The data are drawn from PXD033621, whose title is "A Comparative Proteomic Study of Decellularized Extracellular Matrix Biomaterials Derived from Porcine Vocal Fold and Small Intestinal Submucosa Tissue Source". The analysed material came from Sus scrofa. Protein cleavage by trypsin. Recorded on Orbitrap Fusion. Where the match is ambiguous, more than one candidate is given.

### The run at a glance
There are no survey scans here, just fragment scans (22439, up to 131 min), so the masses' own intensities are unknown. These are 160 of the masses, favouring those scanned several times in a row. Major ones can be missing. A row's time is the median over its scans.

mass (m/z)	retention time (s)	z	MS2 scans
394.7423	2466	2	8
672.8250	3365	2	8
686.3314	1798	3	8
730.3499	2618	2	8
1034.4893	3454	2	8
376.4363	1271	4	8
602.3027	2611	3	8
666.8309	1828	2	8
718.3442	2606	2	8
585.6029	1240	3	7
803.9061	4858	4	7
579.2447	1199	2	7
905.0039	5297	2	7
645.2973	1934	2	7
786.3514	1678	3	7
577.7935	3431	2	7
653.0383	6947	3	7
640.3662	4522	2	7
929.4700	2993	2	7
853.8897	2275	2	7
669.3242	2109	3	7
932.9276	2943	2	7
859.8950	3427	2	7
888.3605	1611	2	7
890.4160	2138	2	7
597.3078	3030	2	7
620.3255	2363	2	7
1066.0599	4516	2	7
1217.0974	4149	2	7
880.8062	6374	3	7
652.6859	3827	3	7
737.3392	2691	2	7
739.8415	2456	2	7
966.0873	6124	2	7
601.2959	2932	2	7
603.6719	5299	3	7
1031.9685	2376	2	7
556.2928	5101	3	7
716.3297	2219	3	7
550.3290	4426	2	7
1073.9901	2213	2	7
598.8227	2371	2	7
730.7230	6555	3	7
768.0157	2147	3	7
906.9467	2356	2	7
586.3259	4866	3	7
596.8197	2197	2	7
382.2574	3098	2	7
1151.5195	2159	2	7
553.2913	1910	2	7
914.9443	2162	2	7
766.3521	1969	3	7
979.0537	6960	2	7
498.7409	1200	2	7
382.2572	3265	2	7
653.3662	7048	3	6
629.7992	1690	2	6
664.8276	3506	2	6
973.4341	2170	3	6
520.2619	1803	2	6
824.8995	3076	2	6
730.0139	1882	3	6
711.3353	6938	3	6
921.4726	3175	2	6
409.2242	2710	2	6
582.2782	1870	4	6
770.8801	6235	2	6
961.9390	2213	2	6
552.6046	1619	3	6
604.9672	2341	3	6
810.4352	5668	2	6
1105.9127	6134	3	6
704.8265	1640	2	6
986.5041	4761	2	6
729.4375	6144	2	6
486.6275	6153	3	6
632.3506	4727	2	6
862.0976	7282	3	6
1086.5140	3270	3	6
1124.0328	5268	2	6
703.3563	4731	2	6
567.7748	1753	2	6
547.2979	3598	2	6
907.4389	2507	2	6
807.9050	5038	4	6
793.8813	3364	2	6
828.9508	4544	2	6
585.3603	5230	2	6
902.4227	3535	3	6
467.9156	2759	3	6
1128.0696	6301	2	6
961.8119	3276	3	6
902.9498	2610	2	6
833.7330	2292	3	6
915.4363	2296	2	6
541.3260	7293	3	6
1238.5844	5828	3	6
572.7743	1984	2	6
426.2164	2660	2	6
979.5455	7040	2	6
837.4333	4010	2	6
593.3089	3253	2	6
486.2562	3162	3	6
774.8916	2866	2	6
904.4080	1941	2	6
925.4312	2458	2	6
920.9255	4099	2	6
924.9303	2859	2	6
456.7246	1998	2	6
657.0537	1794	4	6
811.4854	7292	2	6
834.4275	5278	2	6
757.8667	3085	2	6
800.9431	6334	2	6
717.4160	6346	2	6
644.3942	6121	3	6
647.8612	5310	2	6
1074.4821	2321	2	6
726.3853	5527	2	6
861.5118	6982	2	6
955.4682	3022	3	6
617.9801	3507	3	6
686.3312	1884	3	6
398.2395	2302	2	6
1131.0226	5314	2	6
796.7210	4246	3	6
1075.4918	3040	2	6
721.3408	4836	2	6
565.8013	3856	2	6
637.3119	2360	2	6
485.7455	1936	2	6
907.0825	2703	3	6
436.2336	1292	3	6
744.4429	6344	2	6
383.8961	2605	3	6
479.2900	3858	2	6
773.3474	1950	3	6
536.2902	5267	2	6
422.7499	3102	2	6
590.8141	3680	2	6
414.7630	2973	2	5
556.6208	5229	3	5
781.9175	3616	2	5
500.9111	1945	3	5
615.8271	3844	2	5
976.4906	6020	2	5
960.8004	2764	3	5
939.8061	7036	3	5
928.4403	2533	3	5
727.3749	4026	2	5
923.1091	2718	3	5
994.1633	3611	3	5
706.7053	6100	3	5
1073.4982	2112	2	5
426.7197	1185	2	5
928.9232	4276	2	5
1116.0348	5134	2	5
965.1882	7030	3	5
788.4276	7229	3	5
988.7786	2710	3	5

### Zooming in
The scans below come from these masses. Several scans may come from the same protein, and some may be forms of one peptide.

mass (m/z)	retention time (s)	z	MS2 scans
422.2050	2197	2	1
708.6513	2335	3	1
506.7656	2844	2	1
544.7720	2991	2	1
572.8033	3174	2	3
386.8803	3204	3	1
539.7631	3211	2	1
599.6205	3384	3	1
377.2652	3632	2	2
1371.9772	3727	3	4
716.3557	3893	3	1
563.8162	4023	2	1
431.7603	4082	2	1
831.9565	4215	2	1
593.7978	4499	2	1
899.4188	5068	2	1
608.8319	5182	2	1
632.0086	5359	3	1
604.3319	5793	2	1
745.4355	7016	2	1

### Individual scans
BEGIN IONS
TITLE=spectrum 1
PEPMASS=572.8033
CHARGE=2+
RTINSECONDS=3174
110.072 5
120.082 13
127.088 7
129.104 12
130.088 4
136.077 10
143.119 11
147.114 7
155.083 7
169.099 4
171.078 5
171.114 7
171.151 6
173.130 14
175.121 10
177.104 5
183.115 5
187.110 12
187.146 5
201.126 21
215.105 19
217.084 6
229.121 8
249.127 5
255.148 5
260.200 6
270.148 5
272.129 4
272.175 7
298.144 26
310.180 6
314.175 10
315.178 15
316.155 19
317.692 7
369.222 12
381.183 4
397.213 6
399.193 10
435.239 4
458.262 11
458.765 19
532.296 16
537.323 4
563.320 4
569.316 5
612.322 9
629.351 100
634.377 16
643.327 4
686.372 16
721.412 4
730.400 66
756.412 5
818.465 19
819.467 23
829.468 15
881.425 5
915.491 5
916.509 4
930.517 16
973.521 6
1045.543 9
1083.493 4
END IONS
Suggested sequence: VDTVTPPYPR (very high)
Peak annotations:
immonium Y 136.08
int. TV-CO 173.13
y1 175.12
int. TV-H2O 183.12
a2 187.11
int. TV 201.13
b2 215.11
int. DT 217.08
y2-NH3 255.15
y2 272.18
b3-H2O 298.14
y5++ 315.18
b3 316.16
b4-H2O 397.21
y3 435.24
y4 532.30
y5-NH3 612.32
y5 629.35
y6 730.40
y7 829.47
y8 930.52
y9 1045.54

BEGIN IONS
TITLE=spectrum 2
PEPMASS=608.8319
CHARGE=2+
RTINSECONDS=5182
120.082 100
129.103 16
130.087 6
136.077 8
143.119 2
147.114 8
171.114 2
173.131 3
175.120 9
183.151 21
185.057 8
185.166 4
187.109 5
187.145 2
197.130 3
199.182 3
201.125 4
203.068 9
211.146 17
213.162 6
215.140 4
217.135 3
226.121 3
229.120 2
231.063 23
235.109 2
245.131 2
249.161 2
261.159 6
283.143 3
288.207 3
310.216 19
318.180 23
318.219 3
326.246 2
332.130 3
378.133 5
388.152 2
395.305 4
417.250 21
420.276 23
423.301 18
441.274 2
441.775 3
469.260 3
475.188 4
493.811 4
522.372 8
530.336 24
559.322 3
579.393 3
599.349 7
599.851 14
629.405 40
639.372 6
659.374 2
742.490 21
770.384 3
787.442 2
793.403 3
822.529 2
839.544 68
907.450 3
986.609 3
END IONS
Suggested sequence: DDFPIVLVGNK (very high)
Peak annotations:
immonium F 120.08
y1-H2O 129.10
y1-NH3 130.09
y1 147.11
int. PI-CO 183.15
int. IV-CO 185.17
a2 203.07
int. PI 211.15
int. IV 213.16
int. FP-CO 217.14
b2 231.06
int. FP 245.13
y2 261.16
int. PIV 310.22
y3 318.18
int. IVL 326.25
b3 378.13
y4 417.25
y8++ 420.28
int. PIVL 423.30
b4 475.19
y9++ 493.81
int. PIVLV 522.37
y5 530.34
int. PIVLVG 579.39
y6 629.41
y7 742.49
y8 839.54
y9 986.61

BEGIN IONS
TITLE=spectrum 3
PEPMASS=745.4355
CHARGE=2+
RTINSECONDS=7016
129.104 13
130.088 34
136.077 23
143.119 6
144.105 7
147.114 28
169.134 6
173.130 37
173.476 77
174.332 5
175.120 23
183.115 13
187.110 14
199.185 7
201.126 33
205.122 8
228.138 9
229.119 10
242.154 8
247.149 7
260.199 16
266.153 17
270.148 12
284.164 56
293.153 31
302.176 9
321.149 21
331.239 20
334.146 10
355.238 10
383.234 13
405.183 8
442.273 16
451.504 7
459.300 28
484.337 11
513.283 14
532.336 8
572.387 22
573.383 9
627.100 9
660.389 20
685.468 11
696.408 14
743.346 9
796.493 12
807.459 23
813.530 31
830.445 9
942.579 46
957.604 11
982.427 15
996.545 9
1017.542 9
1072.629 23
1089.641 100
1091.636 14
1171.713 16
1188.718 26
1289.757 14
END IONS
Suggested sequence: ISTVFEQLLQALK (very high)
Peak annotations:
y1-H2O 129.10
y1-NH3 130.09
y1 147.11
a2 173.13
b2-H2O 183.12
b2 201.13
int. QL 242.15
int. VF 247.15
y2 260.20
b3-H2O 284.16
b3 302.18
y3 331.24
int. QLL 355.24
b4-H2O 383.23
int. FEQ 405.18
y4-NH3 442.27
y4 459.30
y5 572.39
y6 685.47
y7-NH3 796.49
y7 813.53
y8 942.58
y9-NH3 1072.63
y9 1089.64
y10 1188.72
y11 1289.76

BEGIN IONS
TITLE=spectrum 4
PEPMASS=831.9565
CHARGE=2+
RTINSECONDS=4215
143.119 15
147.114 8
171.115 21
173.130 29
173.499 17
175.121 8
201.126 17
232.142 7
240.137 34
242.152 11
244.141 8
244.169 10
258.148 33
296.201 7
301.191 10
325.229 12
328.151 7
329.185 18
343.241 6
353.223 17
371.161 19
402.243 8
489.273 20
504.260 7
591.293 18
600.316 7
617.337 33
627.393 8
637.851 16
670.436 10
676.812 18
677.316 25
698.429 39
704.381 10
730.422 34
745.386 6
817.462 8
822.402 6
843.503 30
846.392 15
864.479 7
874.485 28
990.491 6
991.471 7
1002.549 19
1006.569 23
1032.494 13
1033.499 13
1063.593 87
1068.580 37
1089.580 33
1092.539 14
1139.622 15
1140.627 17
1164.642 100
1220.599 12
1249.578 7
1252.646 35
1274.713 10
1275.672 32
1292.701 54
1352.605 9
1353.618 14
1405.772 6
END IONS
Suggested sequence: AVSIQTGYLIQSTGPK (very high)
Peak annotations:
a2 143.12
y1 147.11
b2 171.12
int. SI-CO 173.13
int. SI 201.13
b3-H2O 240.14
int. IQ 242.15
y2 244.17
b3 258.15
y3 301.19
int. SIQ 329.19
b4-H2O 353.22
y4 402.24
y5 489.27
y6 617.34
y12-H2O++ 637.85
y7 730.42
y8 843.50
y9 1006.57
y10 1063.59
y11 1164.64
y12-NH3 1275.67
y12 1292.70

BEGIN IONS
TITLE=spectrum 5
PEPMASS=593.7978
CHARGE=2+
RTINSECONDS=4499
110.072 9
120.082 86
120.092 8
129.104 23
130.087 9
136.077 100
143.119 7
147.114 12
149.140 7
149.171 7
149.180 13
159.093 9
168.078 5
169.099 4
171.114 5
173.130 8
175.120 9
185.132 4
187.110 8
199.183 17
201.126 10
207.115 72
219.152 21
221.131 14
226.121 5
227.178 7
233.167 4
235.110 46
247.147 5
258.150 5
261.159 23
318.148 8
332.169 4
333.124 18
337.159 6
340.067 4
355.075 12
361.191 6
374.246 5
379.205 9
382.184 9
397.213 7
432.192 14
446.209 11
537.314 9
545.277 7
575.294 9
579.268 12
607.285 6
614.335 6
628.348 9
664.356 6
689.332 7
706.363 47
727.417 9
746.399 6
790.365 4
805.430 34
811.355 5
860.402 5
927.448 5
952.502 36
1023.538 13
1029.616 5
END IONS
Suggested sequence: YAFVNW(diox)INK (high)
Peak annotations:
immonium F 120.08
y1-H2O 129.10
y1-NH3 130.09
immonium Y 136.08
y1 147.11
immonium W 159.09
a2 207.12
int. FV-CO 219.15
b2 235.11
int. FV 247.15
y2 261.16
int. NW(diox) 333.12
int. FVN 361.19
y3 374.25
b3 382.18
int. VNW(diox) 432.19
int. NW(diox)I 446.21
int. VNW(diox)I 545.28
y4-NH3 575.29
int. FVNW(diox) 579.27
y5-NH3 689.33
y5 706.36
y6 805.43
y7 952.50
y8 1023.54

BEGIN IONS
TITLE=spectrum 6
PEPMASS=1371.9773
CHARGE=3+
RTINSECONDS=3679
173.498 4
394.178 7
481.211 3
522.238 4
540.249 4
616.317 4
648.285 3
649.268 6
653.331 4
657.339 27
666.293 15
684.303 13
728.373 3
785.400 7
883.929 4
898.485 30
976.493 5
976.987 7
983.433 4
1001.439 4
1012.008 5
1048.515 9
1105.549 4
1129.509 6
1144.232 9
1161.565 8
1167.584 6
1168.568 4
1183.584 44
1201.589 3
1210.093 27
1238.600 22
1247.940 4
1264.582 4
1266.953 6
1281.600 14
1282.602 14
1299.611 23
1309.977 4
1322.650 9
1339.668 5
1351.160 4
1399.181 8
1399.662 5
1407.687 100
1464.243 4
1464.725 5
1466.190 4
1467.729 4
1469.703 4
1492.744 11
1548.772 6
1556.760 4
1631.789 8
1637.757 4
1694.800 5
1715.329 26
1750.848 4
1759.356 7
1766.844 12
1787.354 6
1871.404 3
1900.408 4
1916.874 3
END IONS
Suggested sequence: unidentified

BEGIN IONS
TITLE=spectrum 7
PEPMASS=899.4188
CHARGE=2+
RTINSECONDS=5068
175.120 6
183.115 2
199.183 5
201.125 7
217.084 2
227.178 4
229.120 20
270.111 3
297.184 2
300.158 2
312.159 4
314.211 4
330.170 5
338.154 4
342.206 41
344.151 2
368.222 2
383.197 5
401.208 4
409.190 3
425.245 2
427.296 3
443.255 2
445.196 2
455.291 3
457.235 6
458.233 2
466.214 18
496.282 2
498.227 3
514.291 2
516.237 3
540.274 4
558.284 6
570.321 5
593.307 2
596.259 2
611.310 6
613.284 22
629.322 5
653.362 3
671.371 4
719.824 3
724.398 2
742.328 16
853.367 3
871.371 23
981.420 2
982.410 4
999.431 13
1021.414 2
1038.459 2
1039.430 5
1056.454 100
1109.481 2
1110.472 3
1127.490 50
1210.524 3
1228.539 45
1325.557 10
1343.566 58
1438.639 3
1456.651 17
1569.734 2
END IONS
Suggested sequence: LDILDTAGQEEFGAM(diox)R (high)
Peak annotations:
y1 175.12
int. IL-CO 199.18
a2 201.13
int. DT 217.08
int. IL 227.18
b2 229.12
int. LDT-H2O 312.16
a3 314.21
int. LDT 330.17
y2 338.15
b3 342.21
int. LDTA 401.21
y3 409.19
a4 427.30
int. ILDT 443.26
b4 455.29
int. DILD 457.24
y4 466.21
b5 570.32
y5-NH3 596.26
y5 613.28
b6-H2O 653.36
b6 671.37
y13-H2O++ 719.82
b7-H2O 724.40
y6 742.33
y7-H2O 853.37
y7 871.37
y8-H2O 981.42
y8-NH3 982.41
y8 999.43
y9-NH3 1039.43
y9 1056.45
y10-H2O 1109.48
y10-NH3 1110.47
y10 1127.49
y11-H2O 1210.52
y11 1228.54
y12-H2O 1325.56
y12 1343.57
y13-H2O 1438.64
y13 1456.65
y14 1569.73

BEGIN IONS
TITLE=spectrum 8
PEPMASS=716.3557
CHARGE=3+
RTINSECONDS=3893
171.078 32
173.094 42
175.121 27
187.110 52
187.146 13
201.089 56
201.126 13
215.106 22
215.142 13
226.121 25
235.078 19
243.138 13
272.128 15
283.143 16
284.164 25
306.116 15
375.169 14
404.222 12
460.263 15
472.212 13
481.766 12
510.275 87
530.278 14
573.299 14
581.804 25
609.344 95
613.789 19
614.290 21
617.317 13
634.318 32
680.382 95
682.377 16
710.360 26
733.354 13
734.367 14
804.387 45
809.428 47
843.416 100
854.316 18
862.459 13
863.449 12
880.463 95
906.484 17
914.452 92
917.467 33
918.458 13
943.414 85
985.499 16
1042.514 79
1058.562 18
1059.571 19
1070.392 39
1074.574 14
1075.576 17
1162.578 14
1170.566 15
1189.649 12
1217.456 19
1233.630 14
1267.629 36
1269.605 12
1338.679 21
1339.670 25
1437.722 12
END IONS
Suggested sequence: AEATSLHVAPQGAAM(diox)AVSTFR (high)
Peak annotations:
a2 173.09
y1 175.12
int. VS 187.11
b2 201.09
int. SL 201.13
int. PQ 226.12
int. AM(diox) 235.08
b3 272.13
int. PQG 283.14
int. AAM(diox) 306.12
y4 510.28
b6 573.30
b12++ 581.80
y5 609.34
b13++ 617.32
y12++ 634.32
y6 680.38
b7 710.36
b15++ 734.37
b8 809.43
y7 843.42
b9-H2O 862.46
b9 880.46
y8 914.45
y9 985.50
y10 1042.51
y11 1170.57
b13 1233.63
y12 1267.63
y13 1338.68
y14 1437.72

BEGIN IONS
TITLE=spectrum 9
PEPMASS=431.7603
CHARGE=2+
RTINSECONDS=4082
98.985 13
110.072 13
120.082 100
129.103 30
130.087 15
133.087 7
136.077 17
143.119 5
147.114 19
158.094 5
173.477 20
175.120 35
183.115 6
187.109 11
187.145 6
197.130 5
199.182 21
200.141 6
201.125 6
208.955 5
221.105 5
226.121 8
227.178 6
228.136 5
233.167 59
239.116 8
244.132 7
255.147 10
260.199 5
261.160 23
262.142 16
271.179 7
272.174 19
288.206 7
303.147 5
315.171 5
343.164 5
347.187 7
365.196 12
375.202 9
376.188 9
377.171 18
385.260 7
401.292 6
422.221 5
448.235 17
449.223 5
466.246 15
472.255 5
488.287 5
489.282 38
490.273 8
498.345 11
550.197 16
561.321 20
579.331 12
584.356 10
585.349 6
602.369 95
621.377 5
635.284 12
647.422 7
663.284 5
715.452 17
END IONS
Suggested sequence: FLLSNIR (high)
Peak annotations:
immonium F 120.08
y1-NH3 158.09
y1 175.12
int. LS-H2O 183.12
int. LL-CO 199.18
int. NI-CO 200.14
int. LS 201.13
int. LL 227.18
int. NI 228.14
a2 233.17
b2 261.16
y2-NH3 271.18
y2 288.21
int. LSN 315.17
y4-NH3 472.26
y4 489.28
y5-H2O 584.36
y5 602.37
y6 715.45

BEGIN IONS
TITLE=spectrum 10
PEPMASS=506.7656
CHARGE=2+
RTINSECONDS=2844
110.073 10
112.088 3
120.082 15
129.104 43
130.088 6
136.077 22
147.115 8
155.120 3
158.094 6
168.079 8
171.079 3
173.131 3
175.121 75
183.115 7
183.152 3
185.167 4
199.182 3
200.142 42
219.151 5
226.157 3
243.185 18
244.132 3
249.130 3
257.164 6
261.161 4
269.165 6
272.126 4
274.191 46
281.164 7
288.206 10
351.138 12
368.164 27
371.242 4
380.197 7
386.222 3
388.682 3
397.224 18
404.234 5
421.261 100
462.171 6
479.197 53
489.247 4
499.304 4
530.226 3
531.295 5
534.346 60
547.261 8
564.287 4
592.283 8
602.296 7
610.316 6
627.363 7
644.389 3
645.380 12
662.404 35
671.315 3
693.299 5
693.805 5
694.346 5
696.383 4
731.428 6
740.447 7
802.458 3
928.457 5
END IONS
Suggested sequence: KAC(triox)QIFVR (high)
Peak annotations:
immonium R-NH3 112.09
immonium F 120.08
y1-NH3 158.09
y1 175.12
b2-NH3 183.12
b2 200.14
y2-NH3 257.16
int. IF 261.16
y2 274.19
b3 351.14
y3-NH3 404.23
y3 421.26
b4-NH3 462.17
b4 479.20
y4 534.35
a5 564.29
b5 592.28
y5-NH3 645.38
y5 662.40

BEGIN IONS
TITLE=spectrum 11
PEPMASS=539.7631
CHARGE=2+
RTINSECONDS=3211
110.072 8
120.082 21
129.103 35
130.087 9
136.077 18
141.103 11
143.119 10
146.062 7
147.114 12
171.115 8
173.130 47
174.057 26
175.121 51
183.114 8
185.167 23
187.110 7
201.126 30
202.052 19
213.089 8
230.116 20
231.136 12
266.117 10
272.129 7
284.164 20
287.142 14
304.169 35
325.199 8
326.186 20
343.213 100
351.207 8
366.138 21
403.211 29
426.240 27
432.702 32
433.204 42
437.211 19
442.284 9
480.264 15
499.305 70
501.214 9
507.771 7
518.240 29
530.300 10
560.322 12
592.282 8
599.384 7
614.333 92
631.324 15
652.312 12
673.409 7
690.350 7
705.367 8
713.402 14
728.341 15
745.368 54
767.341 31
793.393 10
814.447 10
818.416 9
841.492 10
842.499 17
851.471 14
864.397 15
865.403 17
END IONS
Suggested sequence: IC(triox)TVDGVPAR (high)
Peak annotations:
y1 175.12
int. VDG 272.13
y3-NH3 326.19
y3 343.21
b3 366.14
y4 442.28
y5 499.31
y6 614.33
y7 713.40
y8 814.45

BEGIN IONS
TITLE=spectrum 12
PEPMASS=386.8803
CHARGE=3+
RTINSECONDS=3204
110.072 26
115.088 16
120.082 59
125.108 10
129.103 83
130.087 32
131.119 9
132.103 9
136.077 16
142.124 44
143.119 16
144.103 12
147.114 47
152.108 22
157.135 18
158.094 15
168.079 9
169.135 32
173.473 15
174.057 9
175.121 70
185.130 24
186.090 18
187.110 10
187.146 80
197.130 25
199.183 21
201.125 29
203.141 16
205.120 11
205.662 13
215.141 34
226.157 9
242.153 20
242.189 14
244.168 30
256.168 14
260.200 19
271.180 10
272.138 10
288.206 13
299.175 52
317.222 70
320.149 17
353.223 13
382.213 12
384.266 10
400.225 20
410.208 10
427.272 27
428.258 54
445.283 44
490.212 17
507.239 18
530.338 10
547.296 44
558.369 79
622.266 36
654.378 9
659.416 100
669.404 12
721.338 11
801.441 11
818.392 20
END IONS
Suggested sequence: IKVPVDW(diox)NR (low)
Peak annotations:
y1-NH3 158.09
y1 175.12
b2 242.19
y2-NH3 272.14
y3-NH3 490.21
y3 507.24
y4 622.27
y5 721.34
y6 818.39

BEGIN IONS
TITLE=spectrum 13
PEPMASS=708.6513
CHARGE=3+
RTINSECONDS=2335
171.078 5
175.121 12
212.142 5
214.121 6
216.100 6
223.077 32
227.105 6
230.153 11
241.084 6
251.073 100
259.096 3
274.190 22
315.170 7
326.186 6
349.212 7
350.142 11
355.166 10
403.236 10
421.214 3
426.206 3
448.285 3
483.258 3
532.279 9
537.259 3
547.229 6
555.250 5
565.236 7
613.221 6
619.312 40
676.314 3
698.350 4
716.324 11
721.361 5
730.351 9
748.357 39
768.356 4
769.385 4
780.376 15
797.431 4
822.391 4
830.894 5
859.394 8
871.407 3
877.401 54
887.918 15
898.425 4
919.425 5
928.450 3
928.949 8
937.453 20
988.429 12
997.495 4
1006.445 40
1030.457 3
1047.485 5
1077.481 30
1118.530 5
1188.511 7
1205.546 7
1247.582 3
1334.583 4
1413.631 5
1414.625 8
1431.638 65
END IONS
Suggested sequence: SM(diox)VNTKPEQAEEESEEVR (high)
Peak annotations:
y1 175.12
int. TK-H2O 212.14
int. VN 214.12
int. NT 216.10
a2 223.08
int. PE 227.11
int. TK 230.15
int. EE-H2O 241.08
b2 251.07
int. EE 259.10
y2 274.19
int. VNT 315.17
b3 350.14
int. PEQ 355.17
y3 403.24
int. PEQA 426.21
int. KPEQ 483.26
y4 532.28
b5-H2O 547.23
int. PEQAE 555.25
b5 565.24
y5 619.31
y12++ 716.32
y6-H2O 730.35
y6 748.36
y13++ 780.38
y14-NH3++ 822.39
y14++ 830.89
y7-H2O 859.39
y7 877.40
y15++ 887.92
b8 919.43
y16-H2O++ 928.45
y16-NH3++ 928.95
y16++ 937.45
y8-H2O 988.43
y8 1006.45
b9-NH3 1030.46
b9 1047.49
y9 1077.48
b10 1118.53
y10-NH3 1188.51
y10 1205.55
b11 1247.58
y11 1334.58
y12-H2O 1413.63
y12-NH3 1414.63
y12 1431.64

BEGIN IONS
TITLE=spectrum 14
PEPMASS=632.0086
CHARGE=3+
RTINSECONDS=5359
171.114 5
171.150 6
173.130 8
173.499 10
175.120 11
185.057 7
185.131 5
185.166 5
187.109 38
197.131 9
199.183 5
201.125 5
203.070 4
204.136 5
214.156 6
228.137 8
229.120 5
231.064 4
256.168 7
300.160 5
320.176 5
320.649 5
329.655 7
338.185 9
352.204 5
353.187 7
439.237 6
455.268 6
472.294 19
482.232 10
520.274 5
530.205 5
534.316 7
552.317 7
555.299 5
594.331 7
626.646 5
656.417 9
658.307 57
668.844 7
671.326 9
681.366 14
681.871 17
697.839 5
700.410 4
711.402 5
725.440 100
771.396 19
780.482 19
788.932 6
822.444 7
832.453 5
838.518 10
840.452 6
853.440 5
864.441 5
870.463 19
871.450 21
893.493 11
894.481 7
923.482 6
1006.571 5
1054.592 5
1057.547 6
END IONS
Suggested sequence: QIQELVEAIVLPM(diox)NHK (very low)
Peak annotations:
a2 214.16
int. VEA 300.16
y5++ 329.66
b3-H2O 352.20
b3-NH3 353.19
b4-NH3 482.23
b5-H2O 594.33
y5 658.31
b6 711.40
y6 771.40
b7-H2O 822.44
b7 840.45
y7-NH3 853.44
y7 870.46
b8-H2O 893.49
b8-NH3 894.48
b9-H2O 1006.57
y9 1054.59

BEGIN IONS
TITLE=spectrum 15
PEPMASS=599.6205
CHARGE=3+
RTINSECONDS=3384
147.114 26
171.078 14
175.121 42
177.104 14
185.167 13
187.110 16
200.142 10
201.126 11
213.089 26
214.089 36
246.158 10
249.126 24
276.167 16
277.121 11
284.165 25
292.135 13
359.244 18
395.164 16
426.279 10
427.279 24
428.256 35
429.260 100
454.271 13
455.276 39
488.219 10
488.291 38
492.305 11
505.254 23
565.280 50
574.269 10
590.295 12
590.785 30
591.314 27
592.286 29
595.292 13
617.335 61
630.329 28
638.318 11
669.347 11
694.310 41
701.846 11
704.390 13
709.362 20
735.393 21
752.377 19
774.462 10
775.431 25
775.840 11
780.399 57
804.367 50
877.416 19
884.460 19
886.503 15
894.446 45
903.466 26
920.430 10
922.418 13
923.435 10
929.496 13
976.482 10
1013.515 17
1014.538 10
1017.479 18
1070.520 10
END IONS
Suggested sequence: KM(diox)NVSPDVNYEELAR (high)
Peak annotations:
y1 175.12
y2 246.16
int. VSP 284.17
b2 292.14
y3 359.24
b4-NH3 488.22
y4 488.29
b4 505.25
b5-H2O 574.27
b10++ 590.79
b5 592.29
y5 617.34
y6 780.40
b7 804.37
y7-NH3 877.42
y7 894.45
y8-NH3 976.48
b9 1017.48

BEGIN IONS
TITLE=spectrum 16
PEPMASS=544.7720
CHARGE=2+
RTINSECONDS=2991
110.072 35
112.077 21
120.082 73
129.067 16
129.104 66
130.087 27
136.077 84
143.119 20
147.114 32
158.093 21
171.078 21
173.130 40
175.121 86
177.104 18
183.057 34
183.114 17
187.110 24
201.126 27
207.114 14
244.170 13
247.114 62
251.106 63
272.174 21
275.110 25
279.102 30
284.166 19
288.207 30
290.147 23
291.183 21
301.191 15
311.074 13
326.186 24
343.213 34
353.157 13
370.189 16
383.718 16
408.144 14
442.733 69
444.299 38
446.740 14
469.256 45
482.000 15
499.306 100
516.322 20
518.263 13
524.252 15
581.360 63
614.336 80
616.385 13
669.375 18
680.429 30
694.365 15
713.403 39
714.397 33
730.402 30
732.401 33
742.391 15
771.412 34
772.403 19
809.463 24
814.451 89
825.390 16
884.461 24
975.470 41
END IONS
Relative to scan 11, the neutral mass is about 10.02 Da heavier. Recurring here: that scan's y1, y3, y5, y6, y7 and y8.
Suggested sequence: IC(cm)TVDGVPAR (very high)
Peak annotations:
y1-NH3 158.09
y1 175.12
a2 247.11
b2 275.11
y3-NH3 326.19
y3 343.21
y5 499.31
y6 614.34
y7 713.40
y8 814.45
b8-H2O 825.39
y9 975.47

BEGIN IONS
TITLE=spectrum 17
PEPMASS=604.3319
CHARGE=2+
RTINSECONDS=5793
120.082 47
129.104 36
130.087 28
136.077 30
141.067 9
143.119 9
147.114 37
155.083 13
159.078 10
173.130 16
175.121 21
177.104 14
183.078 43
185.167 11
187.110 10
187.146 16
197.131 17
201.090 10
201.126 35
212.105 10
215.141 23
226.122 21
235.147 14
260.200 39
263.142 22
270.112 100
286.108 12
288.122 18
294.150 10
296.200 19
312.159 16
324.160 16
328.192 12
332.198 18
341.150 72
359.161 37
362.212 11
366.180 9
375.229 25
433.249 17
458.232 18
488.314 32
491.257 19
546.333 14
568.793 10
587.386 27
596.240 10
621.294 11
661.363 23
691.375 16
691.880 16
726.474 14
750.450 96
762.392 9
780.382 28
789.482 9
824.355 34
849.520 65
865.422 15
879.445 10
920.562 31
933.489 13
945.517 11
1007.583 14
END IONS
Suggested sequence: (ac)-SASAVYVLDLK (very high)
Peak annotations:
y1-H2O 129.10
y1-NH3 130.09
immonium Y 136.08
int. AS-H2O 141.07
y1 147.11
int. AS 159.08
b2-H2O 183.08
b2 201.09
int. VY-CO 235.15
y2 260.20
int. VY 263.14
b3-H2O 270.11
b3 288.12
int. VLD 328.19
b4-H2O 341.15
b4 359.16
int. VYV 362.21
y3 375.23
int. AVYV 433.25
b5 458.23
y4 488.31
int. YVLD 491.26
y5 587.39
b6 621.29
y6 750.45
y7 849.52
y8 920.56
y9 1007.58

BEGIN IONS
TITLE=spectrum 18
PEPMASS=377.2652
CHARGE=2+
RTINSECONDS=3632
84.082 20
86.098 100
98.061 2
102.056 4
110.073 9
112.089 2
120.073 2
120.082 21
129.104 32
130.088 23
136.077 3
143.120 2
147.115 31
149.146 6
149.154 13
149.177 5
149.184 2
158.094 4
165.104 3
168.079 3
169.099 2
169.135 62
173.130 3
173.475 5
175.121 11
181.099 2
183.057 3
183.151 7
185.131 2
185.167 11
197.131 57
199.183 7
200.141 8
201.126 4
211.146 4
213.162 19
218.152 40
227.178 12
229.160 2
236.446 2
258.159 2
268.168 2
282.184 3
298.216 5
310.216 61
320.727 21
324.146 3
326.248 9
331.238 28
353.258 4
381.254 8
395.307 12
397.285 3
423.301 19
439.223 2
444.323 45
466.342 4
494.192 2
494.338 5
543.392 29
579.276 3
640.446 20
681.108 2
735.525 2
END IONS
Suggested sequence: IPVLLAK (very high)
Peak annotations:
immonium K-NH3 84.08
immonium L/I 86.10
y1-H2O 129.10
y1-NH3 130.09
y1 147.12
int. PV-CO 169.14
a2 183.15
int. LA 185.13
int. VL-CO 185.17
int. PV 197.13
int. LL-CO 199.18
y2-H2O 200.14
y2-NH3 201.13
b2 211.15
int. VL 213.16
y2 218.15
int. LL 227.18
int. LLA 298.22
b3 310.22
y6++ 320.73
int. VLL 326.25
y3 331.24
a4 395.31
int. VLLA 397.29
b4 423.30
y4 444.32
int. PVLLA 494.34
y5 543.39
y6 640.45

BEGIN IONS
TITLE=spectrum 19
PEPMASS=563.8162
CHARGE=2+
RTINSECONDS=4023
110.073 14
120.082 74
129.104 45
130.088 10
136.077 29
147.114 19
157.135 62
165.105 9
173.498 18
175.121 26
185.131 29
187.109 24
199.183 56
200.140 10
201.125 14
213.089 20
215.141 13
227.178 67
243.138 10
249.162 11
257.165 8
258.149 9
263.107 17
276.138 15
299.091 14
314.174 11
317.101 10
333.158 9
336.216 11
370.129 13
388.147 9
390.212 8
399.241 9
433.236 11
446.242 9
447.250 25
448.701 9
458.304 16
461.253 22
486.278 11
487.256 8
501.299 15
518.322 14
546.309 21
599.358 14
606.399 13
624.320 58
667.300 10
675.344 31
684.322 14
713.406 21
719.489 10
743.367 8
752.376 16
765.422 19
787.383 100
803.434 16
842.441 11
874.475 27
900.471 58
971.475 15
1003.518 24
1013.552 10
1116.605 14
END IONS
Suggested sequence: LLIYYATNR (very high)
Peak annotations:
immonium Y 136.08
y1 175.12
a2 199.18
b2 227.18
y3 390.21
y4 461.25
y5 624.32
y6 787.38
y7 900.47
y8 1013.55
Probably mixed in: RIESLNEEIAFLKK [z=3] - y1 147.11, b3 399.24, b5 599.36, b6 713.41, y6 719.49, b7 842.44

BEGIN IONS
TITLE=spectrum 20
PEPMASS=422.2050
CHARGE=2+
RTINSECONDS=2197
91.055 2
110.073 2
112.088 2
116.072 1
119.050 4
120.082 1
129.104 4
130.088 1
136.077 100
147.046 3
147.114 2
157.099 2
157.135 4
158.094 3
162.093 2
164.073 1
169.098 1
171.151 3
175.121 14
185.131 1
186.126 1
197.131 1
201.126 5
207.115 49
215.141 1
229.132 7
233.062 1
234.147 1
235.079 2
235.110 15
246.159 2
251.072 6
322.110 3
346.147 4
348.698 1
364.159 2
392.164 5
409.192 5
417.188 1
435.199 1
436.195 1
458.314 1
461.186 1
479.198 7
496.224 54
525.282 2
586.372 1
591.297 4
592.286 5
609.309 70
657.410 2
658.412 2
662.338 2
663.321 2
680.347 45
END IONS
Suggested sequence: YAISM(diox)AR (high)
Peak annotations:
immonium R-NH3 112.09
immonium Y 136.08
int. AI-CO 157.14
y1-NH3 158.09
y1 175.12
int. AI 185.13
int. IS 201.13
a2 207.12
y2-NH3 229.13
int. SM(diox)-H2O 233.06
int. M(diox)A 235.08
b2 235.11
y2 246.16
int. SM(diox) 251.07
int. SM(diox)A 322.11
int. ISM(diox)-H2O 346.15
int. ISM(diox) 364.16
y3-NH3 392.16
y3 409.19
y4-NH3 479.20
y4 496.22
y5-H2O 591.30
y5-NH3 592.29
y5 609.31
y6-H2O 662.34
y6-NH3 663.32
y6 680.35

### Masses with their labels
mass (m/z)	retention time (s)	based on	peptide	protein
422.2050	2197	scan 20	YAISM(diox)AR	LCP1
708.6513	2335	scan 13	SM(diox)VNTKPEQAEEESEEVR	CDC37
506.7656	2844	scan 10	KAC(triox)QIFVR	Heterogeneous nuclear ribonucleoprotein M (A0A8D1IKF8)
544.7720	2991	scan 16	IC(cm)TVDGVPAR	RRAS
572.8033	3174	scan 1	VDTVTPPYPR	VTN
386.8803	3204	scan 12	IKVPVDW(diox)NR (only a guess)	LCP1, if the peptide is right
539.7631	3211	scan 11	IC(triox)TVDGVPAR	RRAS
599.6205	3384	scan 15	KM(diox)NVSPDVNYEELAR	PSMC3
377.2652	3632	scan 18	IPVLLAK	VTN
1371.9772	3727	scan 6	unlabelled	-
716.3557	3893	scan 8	AEATSLHVAPQGAAM(diox)AVSTFR	C8G
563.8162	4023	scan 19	LLIYYATNR	Ig-like domain-containing protein (A0A286ZUL8)
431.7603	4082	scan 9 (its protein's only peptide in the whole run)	FLLSNIR	GBE1 (rests on one peptide)
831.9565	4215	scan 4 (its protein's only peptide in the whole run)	AVSIQTGYLIQSTGPK	STARD10 (rests on one peptide)
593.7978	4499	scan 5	YAFVNW(diox)INK	LCP1
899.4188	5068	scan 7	LDILDTAGQEEFGAM(diox)R	RRAS
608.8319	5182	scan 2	DDFPIVLVGNK	RRAS
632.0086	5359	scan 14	QIQELVEAIVLPM(diox)NHK (only a guess)	PSMC3, if the peptide is right
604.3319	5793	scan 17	(ac)-SASAVYVLDLK	AP-1 complex subunit mu-1 isoform 2 (A0A480H953)
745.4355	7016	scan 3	ISTVFEQLLQALK	TRIM31

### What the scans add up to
- Scans 1 and 18: 2 peptides of Vitronectin (VTN, P48819). These scans cover residues 96-102 and 435-444 of its 459 residues.
- Scans 2, 7, 11 and 16: 3 peptides of RAS related (RRAS, A0A8D0Q972). These scans cover residues 69-94 and 133-143 of its 218 residues.
- Scans 5 and 20: 2 peptides of Lymphocyte cytosolic protein 1 (LCP1, A0A4X1SET8). These scans cover residues 164-172 and 634-640 of its 676 residues. Scan 12 may belong here too.